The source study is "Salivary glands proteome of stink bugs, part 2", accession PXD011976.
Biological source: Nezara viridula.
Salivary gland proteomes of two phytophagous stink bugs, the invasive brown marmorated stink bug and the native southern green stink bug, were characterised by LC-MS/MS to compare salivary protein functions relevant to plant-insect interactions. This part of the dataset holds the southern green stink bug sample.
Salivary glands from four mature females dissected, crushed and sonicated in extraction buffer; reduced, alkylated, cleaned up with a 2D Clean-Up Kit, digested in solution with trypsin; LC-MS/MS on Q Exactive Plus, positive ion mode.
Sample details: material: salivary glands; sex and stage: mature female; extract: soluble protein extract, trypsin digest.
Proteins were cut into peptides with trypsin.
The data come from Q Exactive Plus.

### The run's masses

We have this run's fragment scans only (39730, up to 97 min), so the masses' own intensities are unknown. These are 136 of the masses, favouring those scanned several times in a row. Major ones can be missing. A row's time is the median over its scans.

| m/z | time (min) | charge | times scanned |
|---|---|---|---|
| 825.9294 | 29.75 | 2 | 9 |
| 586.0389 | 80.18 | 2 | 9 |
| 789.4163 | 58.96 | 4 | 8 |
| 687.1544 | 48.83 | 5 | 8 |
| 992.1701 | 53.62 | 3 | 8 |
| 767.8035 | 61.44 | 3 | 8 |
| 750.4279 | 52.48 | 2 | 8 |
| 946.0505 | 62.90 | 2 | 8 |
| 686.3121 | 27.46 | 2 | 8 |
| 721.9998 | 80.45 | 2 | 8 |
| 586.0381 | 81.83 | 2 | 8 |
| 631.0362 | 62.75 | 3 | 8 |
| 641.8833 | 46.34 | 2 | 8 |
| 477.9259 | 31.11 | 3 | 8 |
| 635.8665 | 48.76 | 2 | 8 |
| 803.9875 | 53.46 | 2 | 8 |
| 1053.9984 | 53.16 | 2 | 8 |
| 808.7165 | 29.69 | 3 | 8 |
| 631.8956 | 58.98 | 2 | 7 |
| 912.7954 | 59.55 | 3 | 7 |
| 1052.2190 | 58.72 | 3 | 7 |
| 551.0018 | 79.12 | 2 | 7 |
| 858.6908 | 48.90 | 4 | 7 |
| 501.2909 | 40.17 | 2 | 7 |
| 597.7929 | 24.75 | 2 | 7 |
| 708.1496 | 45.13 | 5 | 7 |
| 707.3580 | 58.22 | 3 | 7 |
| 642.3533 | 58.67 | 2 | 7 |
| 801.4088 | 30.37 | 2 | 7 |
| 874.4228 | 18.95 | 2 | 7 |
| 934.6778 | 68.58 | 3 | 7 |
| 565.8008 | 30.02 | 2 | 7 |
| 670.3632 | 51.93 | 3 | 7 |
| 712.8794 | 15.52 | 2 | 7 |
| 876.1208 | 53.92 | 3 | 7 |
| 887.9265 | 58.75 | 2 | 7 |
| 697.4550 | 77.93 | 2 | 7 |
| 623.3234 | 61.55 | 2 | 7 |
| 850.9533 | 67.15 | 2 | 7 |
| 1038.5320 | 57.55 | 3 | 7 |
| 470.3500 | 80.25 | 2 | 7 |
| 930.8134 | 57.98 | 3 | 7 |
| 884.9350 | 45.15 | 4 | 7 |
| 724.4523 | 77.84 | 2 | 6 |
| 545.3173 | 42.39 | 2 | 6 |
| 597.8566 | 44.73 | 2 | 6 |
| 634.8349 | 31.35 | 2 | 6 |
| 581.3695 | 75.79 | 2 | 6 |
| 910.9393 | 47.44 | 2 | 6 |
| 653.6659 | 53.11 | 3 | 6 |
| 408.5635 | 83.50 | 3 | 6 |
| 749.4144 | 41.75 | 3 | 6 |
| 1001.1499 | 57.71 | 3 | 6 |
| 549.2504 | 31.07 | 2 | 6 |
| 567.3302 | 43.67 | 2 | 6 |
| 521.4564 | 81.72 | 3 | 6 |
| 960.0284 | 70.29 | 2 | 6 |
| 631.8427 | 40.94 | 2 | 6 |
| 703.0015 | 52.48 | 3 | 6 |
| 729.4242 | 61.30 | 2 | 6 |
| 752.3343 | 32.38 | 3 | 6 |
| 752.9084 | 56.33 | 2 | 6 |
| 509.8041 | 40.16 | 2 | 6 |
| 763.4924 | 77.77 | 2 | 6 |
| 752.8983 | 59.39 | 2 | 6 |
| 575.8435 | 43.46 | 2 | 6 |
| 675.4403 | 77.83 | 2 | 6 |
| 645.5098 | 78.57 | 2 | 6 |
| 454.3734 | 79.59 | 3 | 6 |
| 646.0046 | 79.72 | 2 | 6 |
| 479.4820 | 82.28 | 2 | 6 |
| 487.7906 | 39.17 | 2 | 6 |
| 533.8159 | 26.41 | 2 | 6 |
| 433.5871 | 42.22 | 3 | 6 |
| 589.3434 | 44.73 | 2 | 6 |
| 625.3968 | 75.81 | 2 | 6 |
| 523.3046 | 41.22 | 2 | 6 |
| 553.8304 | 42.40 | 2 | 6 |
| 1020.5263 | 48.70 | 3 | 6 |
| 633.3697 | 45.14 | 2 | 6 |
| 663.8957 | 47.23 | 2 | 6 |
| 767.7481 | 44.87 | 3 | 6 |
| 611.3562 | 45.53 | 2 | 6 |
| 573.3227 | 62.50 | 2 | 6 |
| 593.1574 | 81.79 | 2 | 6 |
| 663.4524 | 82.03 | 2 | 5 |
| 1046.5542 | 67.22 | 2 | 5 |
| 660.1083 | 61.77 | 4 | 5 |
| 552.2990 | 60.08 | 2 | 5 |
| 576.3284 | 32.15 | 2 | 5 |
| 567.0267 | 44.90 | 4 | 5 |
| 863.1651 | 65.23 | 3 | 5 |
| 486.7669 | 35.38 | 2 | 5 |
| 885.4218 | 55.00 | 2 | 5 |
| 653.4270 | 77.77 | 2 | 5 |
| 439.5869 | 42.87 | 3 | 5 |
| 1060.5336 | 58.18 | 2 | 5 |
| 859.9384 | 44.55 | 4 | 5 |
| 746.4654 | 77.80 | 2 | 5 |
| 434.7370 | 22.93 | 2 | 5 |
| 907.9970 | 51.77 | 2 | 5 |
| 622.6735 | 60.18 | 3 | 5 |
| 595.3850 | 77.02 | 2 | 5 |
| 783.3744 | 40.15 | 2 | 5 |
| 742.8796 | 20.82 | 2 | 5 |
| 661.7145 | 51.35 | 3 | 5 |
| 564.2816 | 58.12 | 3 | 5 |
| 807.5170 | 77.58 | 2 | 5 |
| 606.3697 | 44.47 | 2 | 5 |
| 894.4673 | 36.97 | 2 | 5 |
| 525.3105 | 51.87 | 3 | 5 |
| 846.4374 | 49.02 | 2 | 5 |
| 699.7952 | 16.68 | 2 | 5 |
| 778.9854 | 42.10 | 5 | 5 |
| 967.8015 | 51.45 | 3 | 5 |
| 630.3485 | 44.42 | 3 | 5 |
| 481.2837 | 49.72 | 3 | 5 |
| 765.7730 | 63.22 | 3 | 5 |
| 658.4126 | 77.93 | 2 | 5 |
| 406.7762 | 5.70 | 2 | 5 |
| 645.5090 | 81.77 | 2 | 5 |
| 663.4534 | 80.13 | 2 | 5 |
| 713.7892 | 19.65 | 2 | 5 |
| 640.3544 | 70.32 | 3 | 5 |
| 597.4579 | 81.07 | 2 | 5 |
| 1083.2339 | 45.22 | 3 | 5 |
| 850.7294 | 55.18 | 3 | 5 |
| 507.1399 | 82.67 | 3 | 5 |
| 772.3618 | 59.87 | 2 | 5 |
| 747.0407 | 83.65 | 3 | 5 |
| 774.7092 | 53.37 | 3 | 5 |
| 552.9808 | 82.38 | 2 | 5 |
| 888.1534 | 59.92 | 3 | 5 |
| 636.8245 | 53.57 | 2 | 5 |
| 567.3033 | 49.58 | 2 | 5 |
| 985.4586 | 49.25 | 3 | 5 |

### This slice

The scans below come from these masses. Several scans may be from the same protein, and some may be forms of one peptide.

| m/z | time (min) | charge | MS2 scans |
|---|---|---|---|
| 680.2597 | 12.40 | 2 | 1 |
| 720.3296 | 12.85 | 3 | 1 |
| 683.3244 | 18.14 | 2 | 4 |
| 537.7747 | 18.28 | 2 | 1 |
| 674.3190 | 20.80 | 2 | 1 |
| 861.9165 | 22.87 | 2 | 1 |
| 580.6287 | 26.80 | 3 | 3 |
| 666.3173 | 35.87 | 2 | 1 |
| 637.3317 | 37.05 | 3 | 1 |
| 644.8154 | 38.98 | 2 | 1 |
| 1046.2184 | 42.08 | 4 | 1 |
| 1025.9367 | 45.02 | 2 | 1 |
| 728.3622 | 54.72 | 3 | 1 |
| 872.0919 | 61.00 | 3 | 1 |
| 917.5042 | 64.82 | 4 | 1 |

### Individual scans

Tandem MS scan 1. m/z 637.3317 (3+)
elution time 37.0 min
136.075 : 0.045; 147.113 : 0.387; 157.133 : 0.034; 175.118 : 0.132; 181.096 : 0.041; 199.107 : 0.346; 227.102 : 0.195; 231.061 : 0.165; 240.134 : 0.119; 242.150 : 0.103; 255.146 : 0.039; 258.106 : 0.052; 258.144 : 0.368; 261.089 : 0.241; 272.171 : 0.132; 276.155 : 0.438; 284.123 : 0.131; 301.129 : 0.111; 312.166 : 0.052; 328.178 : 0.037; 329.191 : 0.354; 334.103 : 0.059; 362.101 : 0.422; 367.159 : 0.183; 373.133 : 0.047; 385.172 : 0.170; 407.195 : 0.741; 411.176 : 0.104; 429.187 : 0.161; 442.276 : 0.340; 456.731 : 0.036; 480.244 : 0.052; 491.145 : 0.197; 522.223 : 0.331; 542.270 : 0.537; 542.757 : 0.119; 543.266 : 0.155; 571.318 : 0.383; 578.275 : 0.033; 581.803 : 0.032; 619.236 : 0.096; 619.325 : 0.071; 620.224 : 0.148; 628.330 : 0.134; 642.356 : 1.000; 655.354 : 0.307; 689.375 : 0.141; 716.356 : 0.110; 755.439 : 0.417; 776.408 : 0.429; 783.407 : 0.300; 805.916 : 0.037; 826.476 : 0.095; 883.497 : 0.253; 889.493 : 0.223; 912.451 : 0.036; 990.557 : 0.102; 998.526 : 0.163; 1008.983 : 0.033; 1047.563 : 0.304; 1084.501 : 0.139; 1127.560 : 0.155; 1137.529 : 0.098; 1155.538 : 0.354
Peptide: HYQILQEDGALAEIGPR
Confidence: 99%
Source protein: Ribosome biogenesis protein BRX1 homolog (NEZAVI_LOCUS190, A0A9P0GWI1)
Peak assignments: 136.075 = Y immonium, 175.118 = y1, 242.150 = int(QI), 255.146 = y2-17, 258.106 = int(QE), 272.171 = y2, 301.129 = b2, 312.166 = y3-17, 328.178 = b5^2+, 329.191 = y3, 373.133 = int(QED), 411.176 = b3-18, 429.187 = b3, 442.276 = y4, 456.731 = b7^2+, 542.270 = b4, 542.757 = b9^2+, 571.318 = y5, 578.275 = b10^2+, 642.356 = y6, 655.354 = b5, 755.439 = y7, 783.407 = b6, 826.476 = y8, 883.497 = y9, 912.451 = b7, 998.526 = y10, 1084.501 = b9, 1127.560 = y11, 1137.529 = b10-18, 1155.538 = b10

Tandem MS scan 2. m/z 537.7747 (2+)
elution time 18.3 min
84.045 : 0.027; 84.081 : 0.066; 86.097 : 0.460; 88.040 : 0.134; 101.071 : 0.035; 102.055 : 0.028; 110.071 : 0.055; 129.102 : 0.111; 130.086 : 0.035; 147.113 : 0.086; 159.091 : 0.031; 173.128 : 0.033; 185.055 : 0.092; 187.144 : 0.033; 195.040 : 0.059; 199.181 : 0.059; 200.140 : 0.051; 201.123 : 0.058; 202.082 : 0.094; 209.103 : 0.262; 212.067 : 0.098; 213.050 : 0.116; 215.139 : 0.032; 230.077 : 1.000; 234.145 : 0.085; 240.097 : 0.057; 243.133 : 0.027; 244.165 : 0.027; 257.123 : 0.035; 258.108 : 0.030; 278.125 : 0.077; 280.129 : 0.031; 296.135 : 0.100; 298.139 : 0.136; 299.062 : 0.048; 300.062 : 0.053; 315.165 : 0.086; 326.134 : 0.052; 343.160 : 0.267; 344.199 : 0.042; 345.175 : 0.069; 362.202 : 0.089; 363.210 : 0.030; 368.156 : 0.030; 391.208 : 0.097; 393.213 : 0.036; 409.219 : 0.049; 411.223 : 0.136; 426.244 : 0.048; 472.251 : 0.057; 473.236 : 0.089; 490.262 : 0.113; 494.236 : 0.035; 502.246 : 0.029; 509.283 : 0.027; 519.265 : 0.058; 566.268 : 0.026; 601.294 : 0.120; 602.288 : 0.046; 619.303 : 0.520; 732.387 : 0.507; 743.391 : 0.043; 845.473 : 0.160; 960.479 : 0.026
Peptide: INDIQNTEK
Confidence: 90%
Source protein: Uncharacterized protein (NEZAVI_LOCUS8910, A0A9P0HCU3)
Peak assignments: 84.045 = E-18 immonium, 84.081 = K-17 immonium, 86.097 = L/I immonium, 88.040 = D immonium, 101.071 = Q immonium, 102.055 = E immonium, 129.102 = y1-18, 130.086 = y1-17, 147.113 = y1, 200.140 = a2, 315.165 = a3, 326.134 = b3-17, 343.160 = b3, 473.236 = y4-18, 601.294 = y5-18, 602.288 = y5-17, 619.303 = y5, 732.387 = y6

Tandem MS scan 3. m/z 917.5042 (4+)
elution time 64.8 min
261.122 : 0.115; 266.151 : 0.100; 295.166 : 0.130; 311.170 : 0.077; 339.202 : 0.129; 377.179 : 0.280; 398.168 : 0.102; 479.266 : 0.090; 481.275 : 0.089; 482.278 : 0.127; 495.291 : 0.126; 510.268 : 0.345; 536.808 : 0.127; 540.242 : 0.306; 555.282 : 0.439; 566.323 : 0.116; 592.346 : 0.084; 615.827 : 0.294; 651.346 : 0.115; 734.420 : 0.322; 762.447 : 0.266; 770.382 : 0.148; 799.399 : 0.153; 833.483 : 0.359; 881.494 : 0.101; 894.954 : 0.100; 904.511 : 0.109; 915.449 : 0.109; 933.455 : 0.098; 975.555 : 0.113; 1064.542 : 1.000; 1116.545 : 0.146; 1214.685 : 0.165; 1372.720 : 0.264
Peptide: unknown

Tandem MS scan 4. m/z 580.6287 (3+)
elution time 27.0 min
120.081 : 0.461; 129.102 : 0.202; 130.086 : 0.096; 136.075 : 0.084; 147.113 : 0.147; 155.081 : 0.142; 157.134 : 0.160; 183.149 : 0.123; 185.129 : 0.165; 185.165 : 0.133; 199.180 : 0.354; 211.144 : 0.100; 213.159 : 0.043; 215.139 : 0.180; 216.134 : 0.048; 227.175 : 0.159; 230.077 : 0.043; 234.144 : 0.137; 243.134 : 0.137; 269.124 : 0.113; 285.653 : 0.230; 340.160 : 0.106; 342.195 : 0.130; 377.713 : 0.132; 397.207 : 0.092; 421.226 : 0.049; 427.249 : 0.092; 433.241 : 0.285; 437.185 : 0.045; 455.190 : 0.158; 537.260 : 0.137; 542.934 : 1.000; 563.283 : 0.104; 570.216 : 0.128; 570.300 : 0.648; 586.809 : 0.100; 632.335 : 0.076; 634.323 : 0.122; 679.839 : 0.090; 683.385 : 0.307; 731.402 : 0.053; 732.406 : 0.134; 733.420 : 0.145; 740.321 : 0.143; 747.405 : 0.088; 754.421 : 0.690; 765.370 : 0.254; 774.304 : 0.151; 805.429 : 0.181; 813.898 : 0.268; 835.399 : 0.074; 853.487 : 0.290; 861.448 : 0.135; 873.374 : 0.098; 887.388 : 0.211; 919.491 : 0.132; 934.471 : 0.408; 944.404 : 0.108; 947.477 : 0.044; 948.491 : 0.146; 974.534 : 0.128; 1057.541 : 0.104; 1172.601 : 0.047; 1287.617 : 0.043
Peptide: IPGNADDGFVAIHAQSK
Confidence: 99%
Source protein: Alpha-amylase (NEZAVI_LOCUS2997, A0A9P0EBX9)
Peak assignments: 120.081 = F immonium, 129.102 = y1-18, 130.086 = y1-17, 147.113 = y1, 155.081 = int(PG), 157.134 = int(AI-28), 183.149 = a2, 185.129 = int(AI), 211.144 = b2, 216.134 = y2-18, 234.144 = y2, 269.124 = int(PGN), 285.653 = y5^2+, 340.160 = int(PGNA), 342.195 = y6^2+, 377.713 = y7^2+, 427.249 = y8^2+, 433.241 = y4, 455.190 = int(PGNAD), 542.934 = y16^3+, 570.216 = int(PGNADD), 570.300 = y5, 586.809 = y11^2+, 679.839 = y13^2+, 683.385 = y6, 740.321 = b8, 754.421 = y7, 765.370 = y15^2+, 813.898 = y16^2+, 853.487 = y8, 887.388 = b9, 1172.601 = y11
Further peaks fit a co-eluting peptide: EITALAPSTMK, charge 2, m/z 581.31; its peaks: 243.134 = b2, 563.283 = y5, 634.323 = y6, 747.405 = y7, 919.491 = y9

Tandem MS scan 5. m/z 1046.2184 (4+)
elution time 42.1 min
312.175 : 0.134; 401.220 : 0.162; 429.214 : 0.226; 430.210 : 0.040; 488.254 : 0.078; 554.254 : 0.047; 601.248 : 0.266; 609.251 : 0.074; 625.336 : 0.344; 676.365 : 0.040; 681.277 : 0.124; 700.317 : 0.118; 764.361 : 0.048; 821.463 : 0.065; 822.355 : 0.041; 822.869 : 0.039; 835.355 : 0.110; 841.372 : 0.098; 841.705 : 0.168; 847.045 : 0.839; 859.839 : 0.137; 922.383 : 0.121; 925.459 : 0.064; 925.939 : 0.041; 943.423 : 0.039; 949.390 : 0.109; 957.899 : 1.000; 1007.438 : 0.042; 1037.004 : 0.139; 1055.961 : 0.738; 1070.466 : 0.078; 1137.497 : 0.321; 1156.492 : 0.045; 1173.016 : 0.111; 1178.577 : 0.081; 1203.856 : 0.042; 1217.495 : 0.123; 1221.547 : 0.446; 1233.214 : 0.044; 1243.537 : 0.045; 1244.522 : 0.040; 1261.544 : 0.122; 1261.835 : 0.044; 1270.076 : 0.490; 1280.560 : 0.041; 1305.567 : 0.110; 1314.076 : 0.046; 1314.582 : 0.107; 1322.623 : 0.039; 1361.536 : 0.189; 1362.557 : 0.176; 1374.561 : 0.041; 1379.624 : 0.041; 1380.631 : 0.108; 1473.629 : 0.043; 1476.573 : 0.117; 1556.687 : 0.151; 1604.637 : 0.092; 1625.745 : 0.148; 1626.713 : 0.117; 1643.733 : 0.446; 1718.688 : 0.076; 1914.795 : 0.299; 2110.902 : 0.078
Peptide: AVVMSSFSFDNKDQSPPAYPVPVNQDGSC(+57.02)GGGWVC(+57.02)EHR
Confidence: 99%
Source protein: Alpha-amylase (NEZAVI_LOCUS2997, A0A9P0EBX9)
Peak assignments: 312.175 = y2, 401.220 = b4, 429.214 = int(PPAY), 488.254 = b5, 554.254 = int(PVNQD), 601.248 = y4, 609.251 = y10^2+, 625.336 = int(PPAYPV), 681.277 = y12^2+, 700.317 = y5, 847.045 = y23^3+, 859.839 = y15^2+, 943.423 = y7, 949.390 = y17-17^2+, 957.899 = y17^2+, 1007.438 = y18^2+, 1055.961 = y19^2+, 1137.497 = y20^2+, 1173.016 = y21^2+, 1217.495 = y10, 1221.547 = y22^2+, 1261.544 = y23-17^2+, 1270.076 = y23^2+, 1361.536 = y12, 1476.573 = y13, 1556.687 = b14, 1604.637 = y14, 1625.745 = b15-18, 1626.713 = b15-17, 1643.733 = b15, 1718.688 = y15, 1914.795 = y17, 2110.902 = y19

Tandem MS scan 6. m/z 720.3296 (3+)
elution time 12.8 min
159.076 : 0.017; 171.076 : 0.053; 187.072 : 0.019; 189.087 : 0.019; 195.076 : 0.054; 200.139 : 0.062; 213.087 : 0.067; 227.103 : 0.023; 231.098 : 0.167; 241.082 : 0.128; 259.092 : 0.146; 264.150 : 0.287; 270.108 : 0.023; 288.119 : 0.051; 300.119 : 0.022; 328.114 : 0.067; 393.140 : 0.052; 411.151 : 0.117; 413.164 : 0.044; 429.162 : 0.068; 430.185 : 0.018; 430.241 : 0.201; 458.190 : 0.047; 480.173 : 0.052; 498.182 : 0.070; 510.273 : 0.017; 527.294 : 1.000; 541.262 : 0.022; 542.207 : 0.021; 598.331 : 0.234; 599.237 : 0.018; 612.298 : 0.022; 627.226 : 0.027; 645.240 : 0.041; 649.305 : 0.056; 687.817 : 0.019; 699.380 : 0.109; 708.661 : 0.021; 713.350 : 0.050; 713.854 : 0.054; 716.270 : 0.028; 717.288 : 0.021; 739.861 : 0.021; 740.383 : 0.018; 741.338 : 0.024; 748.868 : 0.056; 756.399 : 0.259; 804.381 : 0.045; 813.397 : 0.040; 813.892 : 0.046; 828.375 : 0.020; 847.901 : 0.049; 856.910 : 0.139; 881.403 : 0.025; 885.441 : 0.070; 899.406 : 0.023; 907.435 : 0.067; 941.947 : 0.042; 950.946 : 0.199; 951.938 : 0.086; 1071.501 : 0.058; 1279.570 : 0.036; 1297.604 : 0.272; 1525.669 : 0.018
Peptide: EESTSEAKPEGEEGTAPPASR
Confidence: 99%
Source protein: Ribosome biogenesis protein BRX1 homolog (NEZAVI_LOCUS190, A0A9P0GWI1)
Peak assignments: 159.076 = int(GT), 171.076 = int(ST-18), 187.072 = int(EG), 189.087 = int(ST), 200.139 = int(AK), 227.103 = int(PE), 231.098 = a2, 241.082 = b2-18, 259.092 = b2, 264.150 = y5^2+, 270.108 = int(SEA-18), 288.119 = int(SEA), 328.114 = b3-18, 413.164 = int(PEGE), 429.162 = b4-18, 430.241 = y4, 527.294 = y5, 542.207 = int(PEGEE), 598.331 = y6, 645.240 = b6-18, 649.305 = y13^2+, 699.380 = y7, 713.350 = y14^2+, 713.854 = y14^2+ iso1, 716.270 = b7-18, 739.861 = y15-18^2+, 748.868 = y15^2+, 756.399 = y8, 804.381 = y16-18^2+, 813.397 = y16^2+, 813.892 = y16^2+ iso1, 847.901 = y17-18^2+, 856.910 = y17^2+, 885.441 = y9, 907.435 = y18^2+, 941.947 = y19-18^2+, 950.946 = y19^2+, 1071.501 = y11, 1297.604 = y13

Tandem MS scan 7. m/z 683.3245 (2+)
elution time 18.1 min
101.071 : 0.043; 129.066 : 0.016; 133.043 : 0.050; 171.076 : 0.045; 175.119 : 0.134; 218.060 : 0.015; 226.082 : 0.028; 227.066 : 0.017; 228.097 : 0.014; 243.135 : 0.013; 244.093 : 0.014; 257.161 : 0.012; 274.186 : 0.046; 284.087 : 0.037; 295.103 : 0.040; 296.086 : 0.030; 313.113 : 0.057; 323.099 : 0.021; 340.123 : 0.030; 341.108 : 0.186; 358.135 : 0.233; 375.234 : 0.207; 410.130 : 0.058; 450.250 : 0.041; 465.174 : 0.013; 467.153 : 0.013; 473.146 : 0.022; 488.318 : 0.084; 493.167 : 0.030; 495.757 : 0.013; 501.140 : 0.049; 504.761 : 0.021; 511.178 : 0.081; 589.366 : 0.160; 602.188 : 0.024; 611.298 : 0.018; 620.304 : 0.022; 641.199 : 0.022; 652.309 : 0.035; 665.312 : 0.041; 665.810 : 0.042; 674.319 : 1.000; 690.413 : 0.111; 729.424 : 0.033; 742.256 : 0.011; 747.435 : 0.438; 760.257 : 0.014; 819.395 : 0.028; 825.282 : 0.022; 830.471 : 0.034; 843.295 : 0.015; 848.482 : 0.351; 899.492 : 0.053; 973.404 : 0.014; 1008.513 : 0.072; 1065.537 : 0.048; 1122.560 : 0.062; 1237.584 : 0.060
Peptide: QN(+0.98)GGC(+57.02)TGTTITVR
Confidence: 99%
Source protein: Alpha-amylase (NEZAVI_LOCUS2997, A0A9P0EBX9)
Peak assignments: 101.071 = a1, 133.043 = C(cam) immonium, 175.119 = y1, 218.060 = int(GC(+57.02)), 226.082 = b2-18, 227.066 = b2-17, 244.093 = b2, 257.161 = y2-17, 274.186 = y2, 284.087 = b3-17, 340.123 = b4-18, 341.108 = b4-17, 358.135 = b4, 375.234 = y3, 488.318 = y4, 495.757 = y9-18^2+, 501.140 = b5-17, 504.761 = y9^2+, 589.366 = y5, 602.188 = b6-17, 674.319 = precursor-18^2+, 690.413 = y6, 729.424 = y7-18, 747.435 = y7, 760.257 = b8-17, 830.471 = y8-18, 848.482 = y8, 973.404 = b10-18, 1008.513 = y9, 1065.537 = y10, 1122.560 = y11, 1237.584 = y12

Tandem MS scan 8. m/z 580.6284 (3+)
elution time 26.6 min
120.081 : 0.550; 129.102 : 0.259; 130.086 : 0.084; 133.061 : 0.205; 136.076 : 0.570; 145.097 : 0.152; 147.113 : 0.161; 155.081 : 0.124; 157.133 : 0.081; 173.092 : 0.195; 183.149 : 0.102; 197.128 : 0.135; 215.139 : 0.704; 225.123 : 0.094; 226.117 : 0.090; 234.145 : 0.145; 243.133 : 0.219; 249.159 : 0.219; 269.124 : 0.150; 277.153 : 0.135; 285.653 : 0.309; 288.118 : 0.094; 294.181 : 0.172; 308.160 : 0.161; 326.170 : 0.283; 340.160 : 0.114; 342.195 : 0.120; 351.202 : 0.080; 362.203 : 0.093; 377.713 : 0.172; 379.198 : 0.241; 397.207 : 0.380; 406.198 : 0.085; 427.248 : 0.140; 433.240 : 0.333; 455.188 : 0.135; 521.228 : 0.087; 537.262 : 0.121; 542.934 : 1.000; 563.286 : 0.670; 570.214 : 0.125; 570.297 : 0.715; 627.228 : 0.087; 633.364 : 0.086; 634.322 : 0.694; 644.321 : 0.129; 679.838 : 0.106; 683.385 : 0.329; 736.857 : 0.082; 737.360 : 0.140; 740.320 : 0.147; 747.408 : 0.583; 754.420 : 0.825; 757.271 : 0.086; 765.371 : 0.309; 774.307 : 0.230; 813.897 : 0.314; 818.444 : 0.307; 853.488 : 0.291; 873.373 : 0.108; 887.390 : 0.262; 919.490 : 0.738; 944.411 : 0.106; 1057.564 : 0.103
Same precursor as scan 4 and at about the same time. The peaks in common include that scan's y7, y7^2+, y8, y8^2+, y13^2+, y15^2+, y16^2+ and y16^3+.
Peptide: IPGNADDGFVAIHAQSK
Confidence: 99%
Source protein: Alpha-amylase (NEZAVI_LOCUS2997, A0A9P0EBX9)
Peak assignments: 120.081 = F immonium, 129.102 = y1-18, 130.086 = y1-17, 147.113 = y1, 173.092 = y3-17^2+, 183.149 = a2, 234.145 = y2, 269.124 = int(PGN), 285.653 = y5^2+, 340.160 = int(PGNA), 342.195 = y6^2+, 362.203 = y3, 377.713 = y7^2+, 427.248 = y8^2+, 433.240 = y4, 455.188 = int(PGNAD), 542.934 = y16^3+, 570.214 = int(PGNADD), 570.297 = y5, 644.321 = y12^2+, 679.838 = y13^2+, 683.385 = y6, 736.857 = y14^2+, 737.360 = y14^2+ iso1, 740.320 = b8, 754.420 = y7, 765.371 = y15^2+, 813.897 = y16^2+, 853.488 = y8, 887.390 = b9
Further peaks fit a co-eluting peptide: EITALAPSTMK, charge 2, m/z 581.31; its peaks: 243.133 = b2, 379.198 = y3, 563.286 = y5, 634.322 = y6, 747.408 = y7, 818.444 = y8, 919.490 = y9

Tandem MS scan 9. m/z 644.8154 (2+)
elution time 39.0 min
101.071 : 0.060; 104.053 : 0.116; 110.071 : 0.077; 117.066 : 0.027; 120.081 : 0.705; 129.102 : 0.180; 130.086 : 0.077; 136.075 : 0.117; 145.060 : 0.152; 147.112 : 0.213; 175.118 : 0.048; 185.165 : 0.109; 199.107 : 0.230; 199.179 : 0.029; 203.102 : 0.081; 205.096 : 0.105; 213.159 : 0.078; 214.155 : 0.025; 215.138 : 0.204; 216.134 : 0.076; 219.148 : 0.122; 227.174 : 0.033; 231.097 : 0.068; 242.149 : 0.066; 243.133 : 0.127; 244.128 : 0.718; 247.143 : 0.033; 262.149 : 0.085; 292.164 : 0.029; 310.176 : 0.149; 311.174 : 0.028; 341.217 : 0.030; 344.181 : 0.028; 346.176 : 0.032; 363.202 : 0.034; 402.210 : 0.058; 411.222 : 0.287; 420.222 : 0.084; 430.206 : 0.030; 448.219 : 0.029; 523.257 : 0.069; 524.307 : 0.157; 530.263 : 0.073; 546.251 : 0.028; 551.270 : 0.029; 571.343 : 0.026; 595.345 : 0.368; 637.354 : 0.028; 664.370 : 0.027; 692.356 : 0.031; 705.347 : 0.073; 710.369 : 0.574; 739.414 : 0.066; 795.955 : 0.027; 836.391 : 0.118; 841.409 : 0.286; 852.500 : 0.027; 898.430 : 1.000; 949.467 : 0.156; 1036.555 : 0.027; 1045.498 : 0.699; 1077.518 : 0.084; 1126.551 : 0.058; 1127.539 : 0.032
Peptide: SGVFGMN(+0.98)ALTYK
Confidence: 99%
Source protein: Alpha-amylase (NEZAVI_LOCUS2997, A0A9P0EBX9)
Peak assignments: 104.053 = M immonium, 117.066 = a2, 120.081 = F immonium, 129.102 = y1-18, 130.086 = y1-17, 136.075 = Y immonium, 145.060 = b2, 147.112 = y1, 205.096 = int(FG), 215.138 = int(LT), 216.134 = a3, 219.148 = int(VF-28), 244.128 = b3, 247.143 = int(VF), 292.164 = y2-18, 310.176 = y2, 411.222 = y3, 420.222 = a5, 430.206 = b5-18, 448.219 = b5, 523.257 = y9^2+, 524.307 = y4, 595.345 = y5, 692.356 = y6-18, 710.369 = y6, 841.409 = y7, 898.430 = y8, 1045.498 = y9, 1126.551 = y10-18, 1127.539 = y10-17

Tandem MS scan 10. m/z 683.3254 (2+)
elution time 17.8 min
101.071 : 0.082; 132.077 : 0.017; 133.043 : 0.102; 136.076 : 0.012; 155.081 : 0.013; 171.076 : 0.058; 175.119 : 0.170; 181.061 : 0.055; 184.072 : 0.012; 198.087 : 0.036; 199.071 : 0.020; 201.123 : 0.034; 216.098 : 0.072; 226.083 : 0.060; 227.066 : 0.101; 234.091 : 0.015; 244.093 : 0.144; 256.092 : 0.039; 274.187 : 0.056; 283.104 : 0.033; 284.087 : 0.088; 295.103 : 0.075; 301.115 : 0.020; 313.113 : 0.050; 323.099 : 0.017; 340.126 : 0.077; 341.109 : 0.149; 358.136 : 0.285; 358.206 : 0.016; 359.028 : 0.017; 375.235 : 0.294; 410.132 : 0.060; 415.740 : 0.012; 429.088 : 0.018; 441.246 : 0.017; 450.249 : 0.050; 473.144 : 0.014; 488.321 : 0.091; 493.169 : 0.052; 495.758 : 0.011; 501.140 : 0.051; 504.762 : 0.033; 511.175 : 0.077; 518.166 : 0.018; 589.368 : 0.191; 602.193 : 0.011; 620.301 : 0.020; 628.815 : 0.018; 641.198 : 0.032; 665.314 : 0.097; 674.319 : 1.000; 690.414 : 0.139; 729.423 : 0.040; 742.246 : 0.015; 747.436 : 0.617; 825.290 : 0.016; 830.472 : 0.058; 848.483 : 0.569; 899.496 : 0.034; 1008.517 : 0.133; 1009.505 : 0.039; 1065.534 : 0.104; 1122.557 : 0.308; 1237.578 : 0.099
The same precursor as scan 7 and at about the same time. The peaks in common include scan 7's y6, y7, y8, y9, y9^2+, y10, y11 and y12.
Peptide: QN(+0.98)GGC(+57.02)TGTTITVR
Confidence: 99%
Source protein: Alpha-amylase (NEZAVI_LOCUS2997, A0A9P0EBX9)
Peak assignments: 101.071 = a1, 133.043 = C(cam) immonium, 175.119 = y1, 201.123 = int(TV), 216.098 = a2, 226.083 = b2-18, 227.066 = b2-17, 244.093 = b2, 274.187 = y2, 283.104 = b3-18, 284.087 = b3-17, 301.115 = b3, 340.126 = b4-18, 341.109 = b4-17, 358.136 = b4, 358.206 = y3-17, 375.235 = y3, 415.740 = y8-18^2+, 488.321 = y4, 495.758 = y9-18^2+, 501.140 = b5-17, 504.762 = y9^2+, 518.166 = b5, 589.368 = y5, 602.193 = b6-17, 674.319 = precursor-18^2+, 690.414 = y6, 729.423 = y7-18, 747.436 = y7, 830.472 = y8-18, 848.483 = y8, 1008.517 = y9, 1065.534 = y10, 1122.557 = y11, 1237.578 = y12

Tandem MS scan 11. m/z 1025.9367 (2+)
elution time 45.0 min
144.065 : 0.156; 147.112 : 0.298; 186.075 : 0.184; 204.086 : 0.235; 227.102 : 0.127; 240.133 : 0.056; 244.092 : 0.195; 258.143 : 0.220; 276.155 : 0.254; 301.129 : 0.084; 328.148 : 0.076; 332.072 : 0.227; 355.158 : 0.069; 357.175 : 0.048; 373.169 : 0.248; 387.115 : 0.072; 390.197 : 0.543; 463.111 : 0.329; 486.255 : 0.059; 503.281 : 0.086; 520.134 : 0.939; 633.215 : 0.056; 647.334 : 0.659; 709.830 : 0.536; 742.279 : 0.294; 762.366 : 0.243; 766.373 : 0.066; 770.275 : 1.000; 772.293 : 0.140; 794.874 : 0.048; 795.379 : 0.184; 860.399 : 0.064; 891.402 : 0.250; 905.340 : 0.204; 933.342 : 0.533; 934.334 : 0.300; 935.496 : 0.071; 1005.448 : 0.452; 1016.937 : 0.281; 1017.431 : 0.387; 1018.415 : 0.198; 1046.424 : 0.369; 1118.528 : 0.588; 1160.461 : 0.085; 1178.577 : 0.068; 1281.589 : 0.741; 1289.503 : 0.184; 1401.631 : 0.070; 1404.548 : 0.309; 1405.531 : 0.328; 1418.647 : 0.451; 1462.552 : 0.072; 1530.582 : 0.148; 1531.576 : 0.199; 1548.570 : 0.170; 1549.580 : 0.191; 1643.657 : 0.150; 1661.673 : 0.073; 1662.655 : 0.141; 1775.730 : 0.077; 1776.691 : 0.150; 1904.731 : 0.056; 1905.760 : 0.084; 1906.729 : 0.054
Peptide: C(+39.99)GMMGLHYLNEDGSLNEK
Confidence: 70%
Source protein: Uncharacterized protein (NEZAVI_LOCUS2476, A0A9P0H3C2), if the peptide is right
Peak assignments: 147.112 = y1, 244.092 = int(NE), 258.143 = y2-18, 276.155 = y2, 301.129 = int(HY), 332.072 = b3, 357.175 = int(LNE), 373.169 = y3-17, 390.197 = y3, 463.111 = b4, 486.255 = y4-17, 503.281 = y4, 520.134 = b5, 633.215 = b6, 647.334 = y6, 709.830 = y12^2+, 742.279 = a7, 762.366 = y7, 766.373 = y13^2+, 770.275 = b7, 794.874 = y14^2+, 860.399 = y15^2+, 891.402 = y8, 905.340 = a8, 933.342 = b8, 1005.448 = y9, 1016.937 = precursor-18^2+, 1017.431 = precursor-17^2+, 1046.424 = b9, 1118.528 = y10, 1160.461 = b10, 1281.589 = y11, 1289.503 = b11, 1401.631 = y12-17, 1404.548 = b12, 1418.647 = y12, 1530.582 = b14-18, 1531.576 = b14-17, 1548.570 = b14, 1549.580 = b14 iso1, 1643.657 = b15-18, 1661.673 = b15, 1775.730 = b16, 1904.731 = b17

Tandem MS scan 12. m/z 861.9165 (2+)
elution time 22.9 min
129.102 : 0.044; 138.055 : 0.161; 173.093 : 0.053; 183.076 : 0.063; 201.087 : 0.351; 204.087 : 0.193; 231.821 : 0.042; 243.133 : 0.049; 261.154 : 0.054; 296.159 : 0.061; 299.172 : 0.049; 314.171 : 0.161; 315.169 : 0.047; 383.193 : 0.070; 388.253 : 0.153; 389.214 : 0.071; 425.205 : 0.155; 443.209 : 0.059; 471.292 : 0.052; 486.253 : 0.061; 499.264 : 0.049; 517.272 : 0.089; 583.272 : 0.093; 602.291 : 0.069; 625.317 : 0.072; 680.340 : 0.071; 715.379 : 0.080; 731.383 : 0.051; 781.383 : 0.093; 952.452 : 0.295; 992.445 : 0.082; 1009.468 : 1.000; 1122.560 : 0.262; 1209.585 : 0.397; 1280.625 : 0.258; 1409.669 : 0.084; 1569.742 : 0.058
Peptide: EAIEASIGGNTYQQNK
Confidence: 99%
Source protein: Dynein light chain (NEZAVI_LOCUS10672, A0A9P0HHM5)
Peak assignments: 129.102 = y1-18, 173.093 = a2, 183.076 = b2-18, 201.087 = b2, 243.133 = int(IE), 261.154 = y2, 296.159 = b3-18, 314.171 = b3, 315.169 = int(SIGG), 389.214 = y3, 425.205 = b4-18, 443.209 = b4, 499.264 = y4-18, 517.272 = y4, 583.272 = b6-18, 680.340 = y5, 781.383 = y6, 952.452 = y8, 992.445 = y9-17, 1009.468 = y9, 1122.560 = y10, 1209.585 = y11, 1280.625 = y12, 1409.669 = y13

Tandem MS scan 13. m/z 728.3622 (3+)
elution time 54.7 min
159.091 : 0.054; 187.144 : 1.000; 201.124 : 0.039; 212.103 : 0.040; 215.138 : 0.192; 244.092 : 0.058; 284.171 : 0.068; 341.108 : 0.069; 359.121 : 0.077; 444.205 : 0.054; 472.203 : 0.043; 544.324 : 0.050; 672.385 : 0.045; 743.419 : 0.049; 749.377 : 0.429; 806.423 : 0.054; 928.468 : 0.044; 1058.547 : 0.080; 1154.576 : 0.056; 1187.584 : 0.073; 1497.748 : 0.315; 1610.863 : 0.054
Peptide: unassigned

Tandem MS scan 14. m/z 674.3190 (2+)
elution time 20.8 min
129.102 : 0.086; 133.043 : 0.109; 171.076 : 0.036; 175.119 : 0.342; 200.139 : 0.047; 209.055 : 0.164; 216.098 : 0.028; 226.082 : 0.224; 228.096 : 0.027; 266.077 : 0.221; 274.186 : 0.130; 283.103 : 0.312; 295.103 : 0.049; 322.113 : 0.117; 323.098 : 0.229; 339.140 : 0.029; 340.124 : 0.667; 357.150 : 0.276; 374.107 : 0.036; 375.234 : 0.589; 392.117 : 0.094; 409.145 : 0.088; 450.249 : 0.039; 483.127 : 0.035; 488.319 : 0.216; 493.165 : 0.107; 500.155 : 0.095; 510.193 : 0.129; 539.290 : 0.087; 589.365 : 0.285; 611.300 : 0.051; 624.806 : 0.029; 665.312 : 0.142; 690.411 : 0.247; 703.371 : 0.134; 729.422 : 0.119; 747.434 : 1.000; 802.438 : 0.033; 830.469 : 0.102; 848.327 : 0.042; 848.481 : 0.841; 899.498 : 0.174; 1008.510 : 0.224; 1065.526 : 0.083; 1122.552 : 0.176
Compared with scan 7, the neutral mass is about 18.01 Da lighter. The peaks in common include that scan's y4, y5, y6, y7, y8, y9, y10 and y11. Shifted by that mass: scan 7's b2 to 226.082, b4 to 340.124.
Peptide: (-17.03)-QNGGC(+57.02)TGTTITVR
Confidence: 99%
Source protein: Alpha-amylase (NEZAVI_LOCUS2997, A0A9P0EBX9)
Peak assignments: 133.043 = C(cam) immonium, 175.119 = y1, 209.055 = b2-17, 226.082 = b2, 266.077 = b3-17, 274.186 = y2, 283.103 = b3, 322.113 = b4-18, 323.098 = b4-17, 340.124 = b4, 375.234 = y3, 483.127 = b5-17, 488.319 = y4, 500.155 = b5, 589.365 = y5, 665.312 = precursor-18^2+, 690.411 = y6, 729.422 = y7-18, 747.434 = y7, 830.469 = y8-18, 848.481 = y8, 1008.510 = y9, 1065.526 = y10, 1122.552 = y11

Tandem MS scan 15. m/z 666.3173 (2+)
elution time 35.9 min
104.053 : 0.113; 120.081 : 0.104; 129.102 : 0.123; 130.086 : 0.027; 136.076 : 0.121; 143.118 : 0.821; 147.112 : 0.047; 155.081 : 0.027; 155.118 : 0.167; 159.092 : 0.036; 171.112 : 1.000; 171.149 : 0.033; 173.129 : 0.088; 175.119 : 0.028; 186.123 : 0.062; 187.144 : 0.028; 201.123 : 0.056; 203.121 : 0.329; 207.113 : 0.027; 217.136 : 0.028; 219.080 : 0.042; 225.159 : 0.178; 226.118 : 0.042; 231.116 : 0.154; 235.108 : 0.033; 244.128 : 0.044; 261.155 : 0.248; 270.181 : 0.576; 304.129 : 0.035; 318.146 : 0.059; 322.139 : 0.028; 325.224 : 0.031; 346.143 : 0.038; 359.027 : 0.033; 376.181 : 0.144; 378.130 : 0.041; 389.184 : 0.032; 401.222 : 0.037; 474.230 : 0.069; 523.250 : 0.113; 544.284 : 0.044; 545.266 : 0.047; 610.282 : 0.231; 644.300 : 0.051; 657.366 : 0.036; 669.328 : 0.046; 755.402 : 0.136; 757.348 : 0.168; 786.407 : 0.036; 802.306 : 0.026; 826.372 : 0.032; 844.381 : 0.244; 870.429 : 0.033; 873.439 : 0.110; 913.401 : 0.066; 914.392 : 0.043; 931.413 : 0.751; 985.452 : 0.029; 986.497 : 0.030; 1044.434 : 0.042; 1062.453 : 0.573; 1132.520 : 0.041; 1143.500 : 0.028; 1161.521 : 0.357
Peptide: AVVMSSFSFDNK
Confidence: 99%
Source protein: Alpha-amylase (NEZAVI_LOCUS2997, A0A9P0EBX9)
Peak assignments: 104.053 = M immonium, 120.081 = F immonium, 129.102 = y1-18, 130.086 = y1-17, 143.118 = a2, 147.112 = y1, 171.112 = b2, 203.121 = int(VM-28), 207.113 = int(SF-28), 219.080 = int(MS), 231.116 = int(VM), 235.108 = int(SF), 244.128 = y2-17, 261.155 = y2, 270.181 = b3, 304.129 = int(SSF-18), 318.146 = int(VMS), 322.139 = int(SSF), 376.181 = y3, 401.222 = b4, 523.250 = y4, 610.282 = y5, 757.348 = y6, 826.372 = y7-18, 844.381 = y7, 913.401 = y8-18, 914.392 = y8-17, 931.413 = y8, 1044.434 = y9-18, 1062.453 = y9, 1161.521 = y10

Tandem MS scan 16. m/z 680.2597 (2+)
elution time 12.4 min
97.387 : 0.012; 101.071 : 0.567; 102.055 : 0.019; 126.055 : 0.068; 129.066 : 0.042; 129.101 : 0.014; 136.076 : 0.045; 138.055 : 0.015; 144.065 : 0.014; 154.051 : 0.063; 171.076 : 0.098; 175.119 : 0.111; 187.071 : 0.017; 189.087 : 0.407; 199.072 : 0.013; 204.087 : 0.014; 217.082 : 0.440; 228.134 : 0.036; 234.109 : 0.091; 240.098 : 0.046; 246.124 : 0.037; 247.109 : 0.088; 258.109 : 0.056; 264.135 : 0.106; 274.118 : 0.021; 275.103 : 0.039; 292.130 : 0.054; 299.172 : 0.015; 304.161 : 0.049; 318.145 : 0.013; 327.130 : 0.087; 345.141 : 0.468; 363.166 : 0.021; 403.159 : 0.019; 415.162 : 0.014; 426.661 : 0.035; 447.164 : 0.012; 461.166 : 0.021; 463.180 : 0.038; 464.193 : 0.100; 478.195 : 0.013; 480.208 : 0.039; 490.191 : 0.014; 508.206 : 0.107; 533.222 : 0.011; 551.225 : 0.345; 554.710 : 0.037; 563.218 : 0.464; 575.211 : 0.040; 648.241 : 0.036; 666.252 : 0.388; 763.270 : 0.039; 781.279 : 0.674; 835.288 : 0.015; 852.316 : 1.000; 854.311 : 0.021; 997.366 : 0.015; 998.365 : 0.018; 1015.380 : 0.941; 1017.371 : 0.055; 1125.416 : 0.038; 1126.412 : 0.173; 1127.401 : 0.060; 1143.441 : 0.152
Peptide: SEQYADDSC(+57.02)ER
Confidence: 99%
Source protein: Uncharacterized protein (NEZAVI_LOCUS2476, A0A9P0H3C2)
Peak assignments: 101.071 = Q immonium, 102.055 = E immonium, 136.076 = Y immonium, 175.119 = y1, 187.071 = int(AD), 189.087 = a2, 199.072 = b2-18, 217.082 = b2, 240.098 = int(EQ-18), 258.109 = int(EQ), 264.135 = int(QY-28), 292.130 = int(QY), 304.161 = y2, 327.130 = b3-18, 345.141 = b3, 363.166 = int(QYA), 426.661 = y7^2+, 447.164 = y3-17, 464.193 = y3, 478.195 = int(QYAD), 480.208 = a4, 490.191 = b4-18, 508.206 = b4, 551.225 = y4, 563.218 = y9-18^2+, 648.241 = y5-18, 666.252 = y5, 763.270 = y6-18, 781.279 = y6, 835.288 = y7-17, 852.316 = y7, 997.366 = y8-18, 998.365 = y8-18 iso1, 1015.380 = y8, 1126.412 = y9-17, 1143.441 = y9

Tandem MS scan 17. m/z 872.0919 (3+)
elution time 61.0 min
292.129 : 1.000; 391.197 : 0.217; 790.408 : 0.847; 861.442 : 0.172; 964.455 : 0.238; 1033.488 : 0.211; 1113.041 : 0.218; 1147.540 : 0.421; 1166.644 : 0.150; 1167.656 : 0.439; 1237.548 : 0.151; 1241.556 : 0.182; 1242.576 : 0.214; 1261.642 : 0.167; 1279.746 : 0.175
Peptide: YQVPPNYFTMILNGDAPVFNDAK
Confidence: 90%
Source protein: Uncharacterized protein (NEZAVI_LOCUS2476, A0A9P0H3C2)
Peak assignments: 292.129 = b2, 391.197 = b3, 790.408 = y7, 861.442 = y8, 1033.488 = y10, 1147.540 = y11, 1241.556 = b10

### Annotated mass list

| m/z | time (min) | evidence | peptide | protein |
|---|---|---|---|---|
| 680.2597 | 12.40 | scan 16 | SEQYADDSC(+57.02)ER | Uncharacterized protein (A0A9P0H3C2) |
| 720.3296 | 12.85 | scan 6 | EESTSEAKPEGEEGTAPPASR | Ribosome biogenesis protein BRX1 homolog (A0A9P0GWI1) |
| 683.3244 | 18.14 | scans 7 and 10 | QN(+0.98)GGC(+57.02)TGTTITVR | Alpha-amylase (A0A9P0EBX9) |
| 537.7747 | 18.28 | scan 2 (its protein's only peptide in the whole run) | INDIQNTEK | Uncharacterized protein (A0A9P0HCU3) (rests on one peptide) |
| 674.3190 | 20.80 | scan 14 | (-17.03)-QNGGC(+57.02)TGTTITVR | Alpha-amylase (A0A9P0EBX9) |
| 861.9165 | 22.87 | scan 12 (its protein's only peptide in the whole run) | EAIEASIGGNTYQQNK | Dynein light chain (A0A9P0HHM5) (rests on one peptide) |
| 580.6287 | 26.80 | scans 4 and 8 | IPGNADDGFVAIHAQSK | Alpha-amylase (A0A9P0EBX9) |
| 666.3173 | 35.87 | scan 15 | AVVMSSFSFDNK | Alpha-amylase (A0A9P0EBX9) |
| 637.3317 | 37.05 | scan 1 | HYQILQEDGALAEIGPR | Ribosome biogenesis protein BRX1 homolog (A0A9P0GWI1) |
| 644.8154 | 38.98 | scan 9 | SGVFGMN(+0.98)ALTYK | Alpha-amylase (A0A9P0EBX9) |
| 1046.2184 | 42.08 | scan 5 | AVVMSSFSFDNKDQSPPAYPVPVNQDGSC(+57.02)GGGWVC(+57.02)EHR | Alpha-amylase (A0A9P0EBX9) |
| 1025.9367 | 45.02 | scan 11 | C(+39.99)GMMGLHYLNEDGSLNEK (uncertain) | Uncharacterized protein (A0A9P0H3C2), if the peptide is right |
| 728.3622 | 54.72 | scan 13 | unassigned | - |
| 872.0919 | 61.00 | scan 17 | YQVPPNYFTMILNGDAPVFNDAK | Uncharacterized protein (A0A9P0H3C2) |
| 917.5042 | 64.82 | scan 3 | unassigned | - |

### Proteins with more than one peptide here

- Scans 1 and 6: 2 peptides of Ribosome biogenesis protein BRX1 homolog (NEZAVI_LOCUS190, A0A9P0GWI1). These scans cover residues 20-40 and 215-231 of its 349 residues.
- Scans 4, 5, 7, 8, 9, 10, 14 and 15: 5 peptides of Alpha-amylase (NEZAVI_LOCUS2997, A0A9P0EBX9). These scans cover residues 300-311, 331-368, 439-451 and 460-476 of its 477 residues.
- Scans 16 and 17: 2 peptides of Uncharacterized protein (NEZAVI_LOCUS2476, A0A9P0H3C2). These scans cover residues 78-100 and 154-164 of its 262 residues. Scan 11 may belong here too.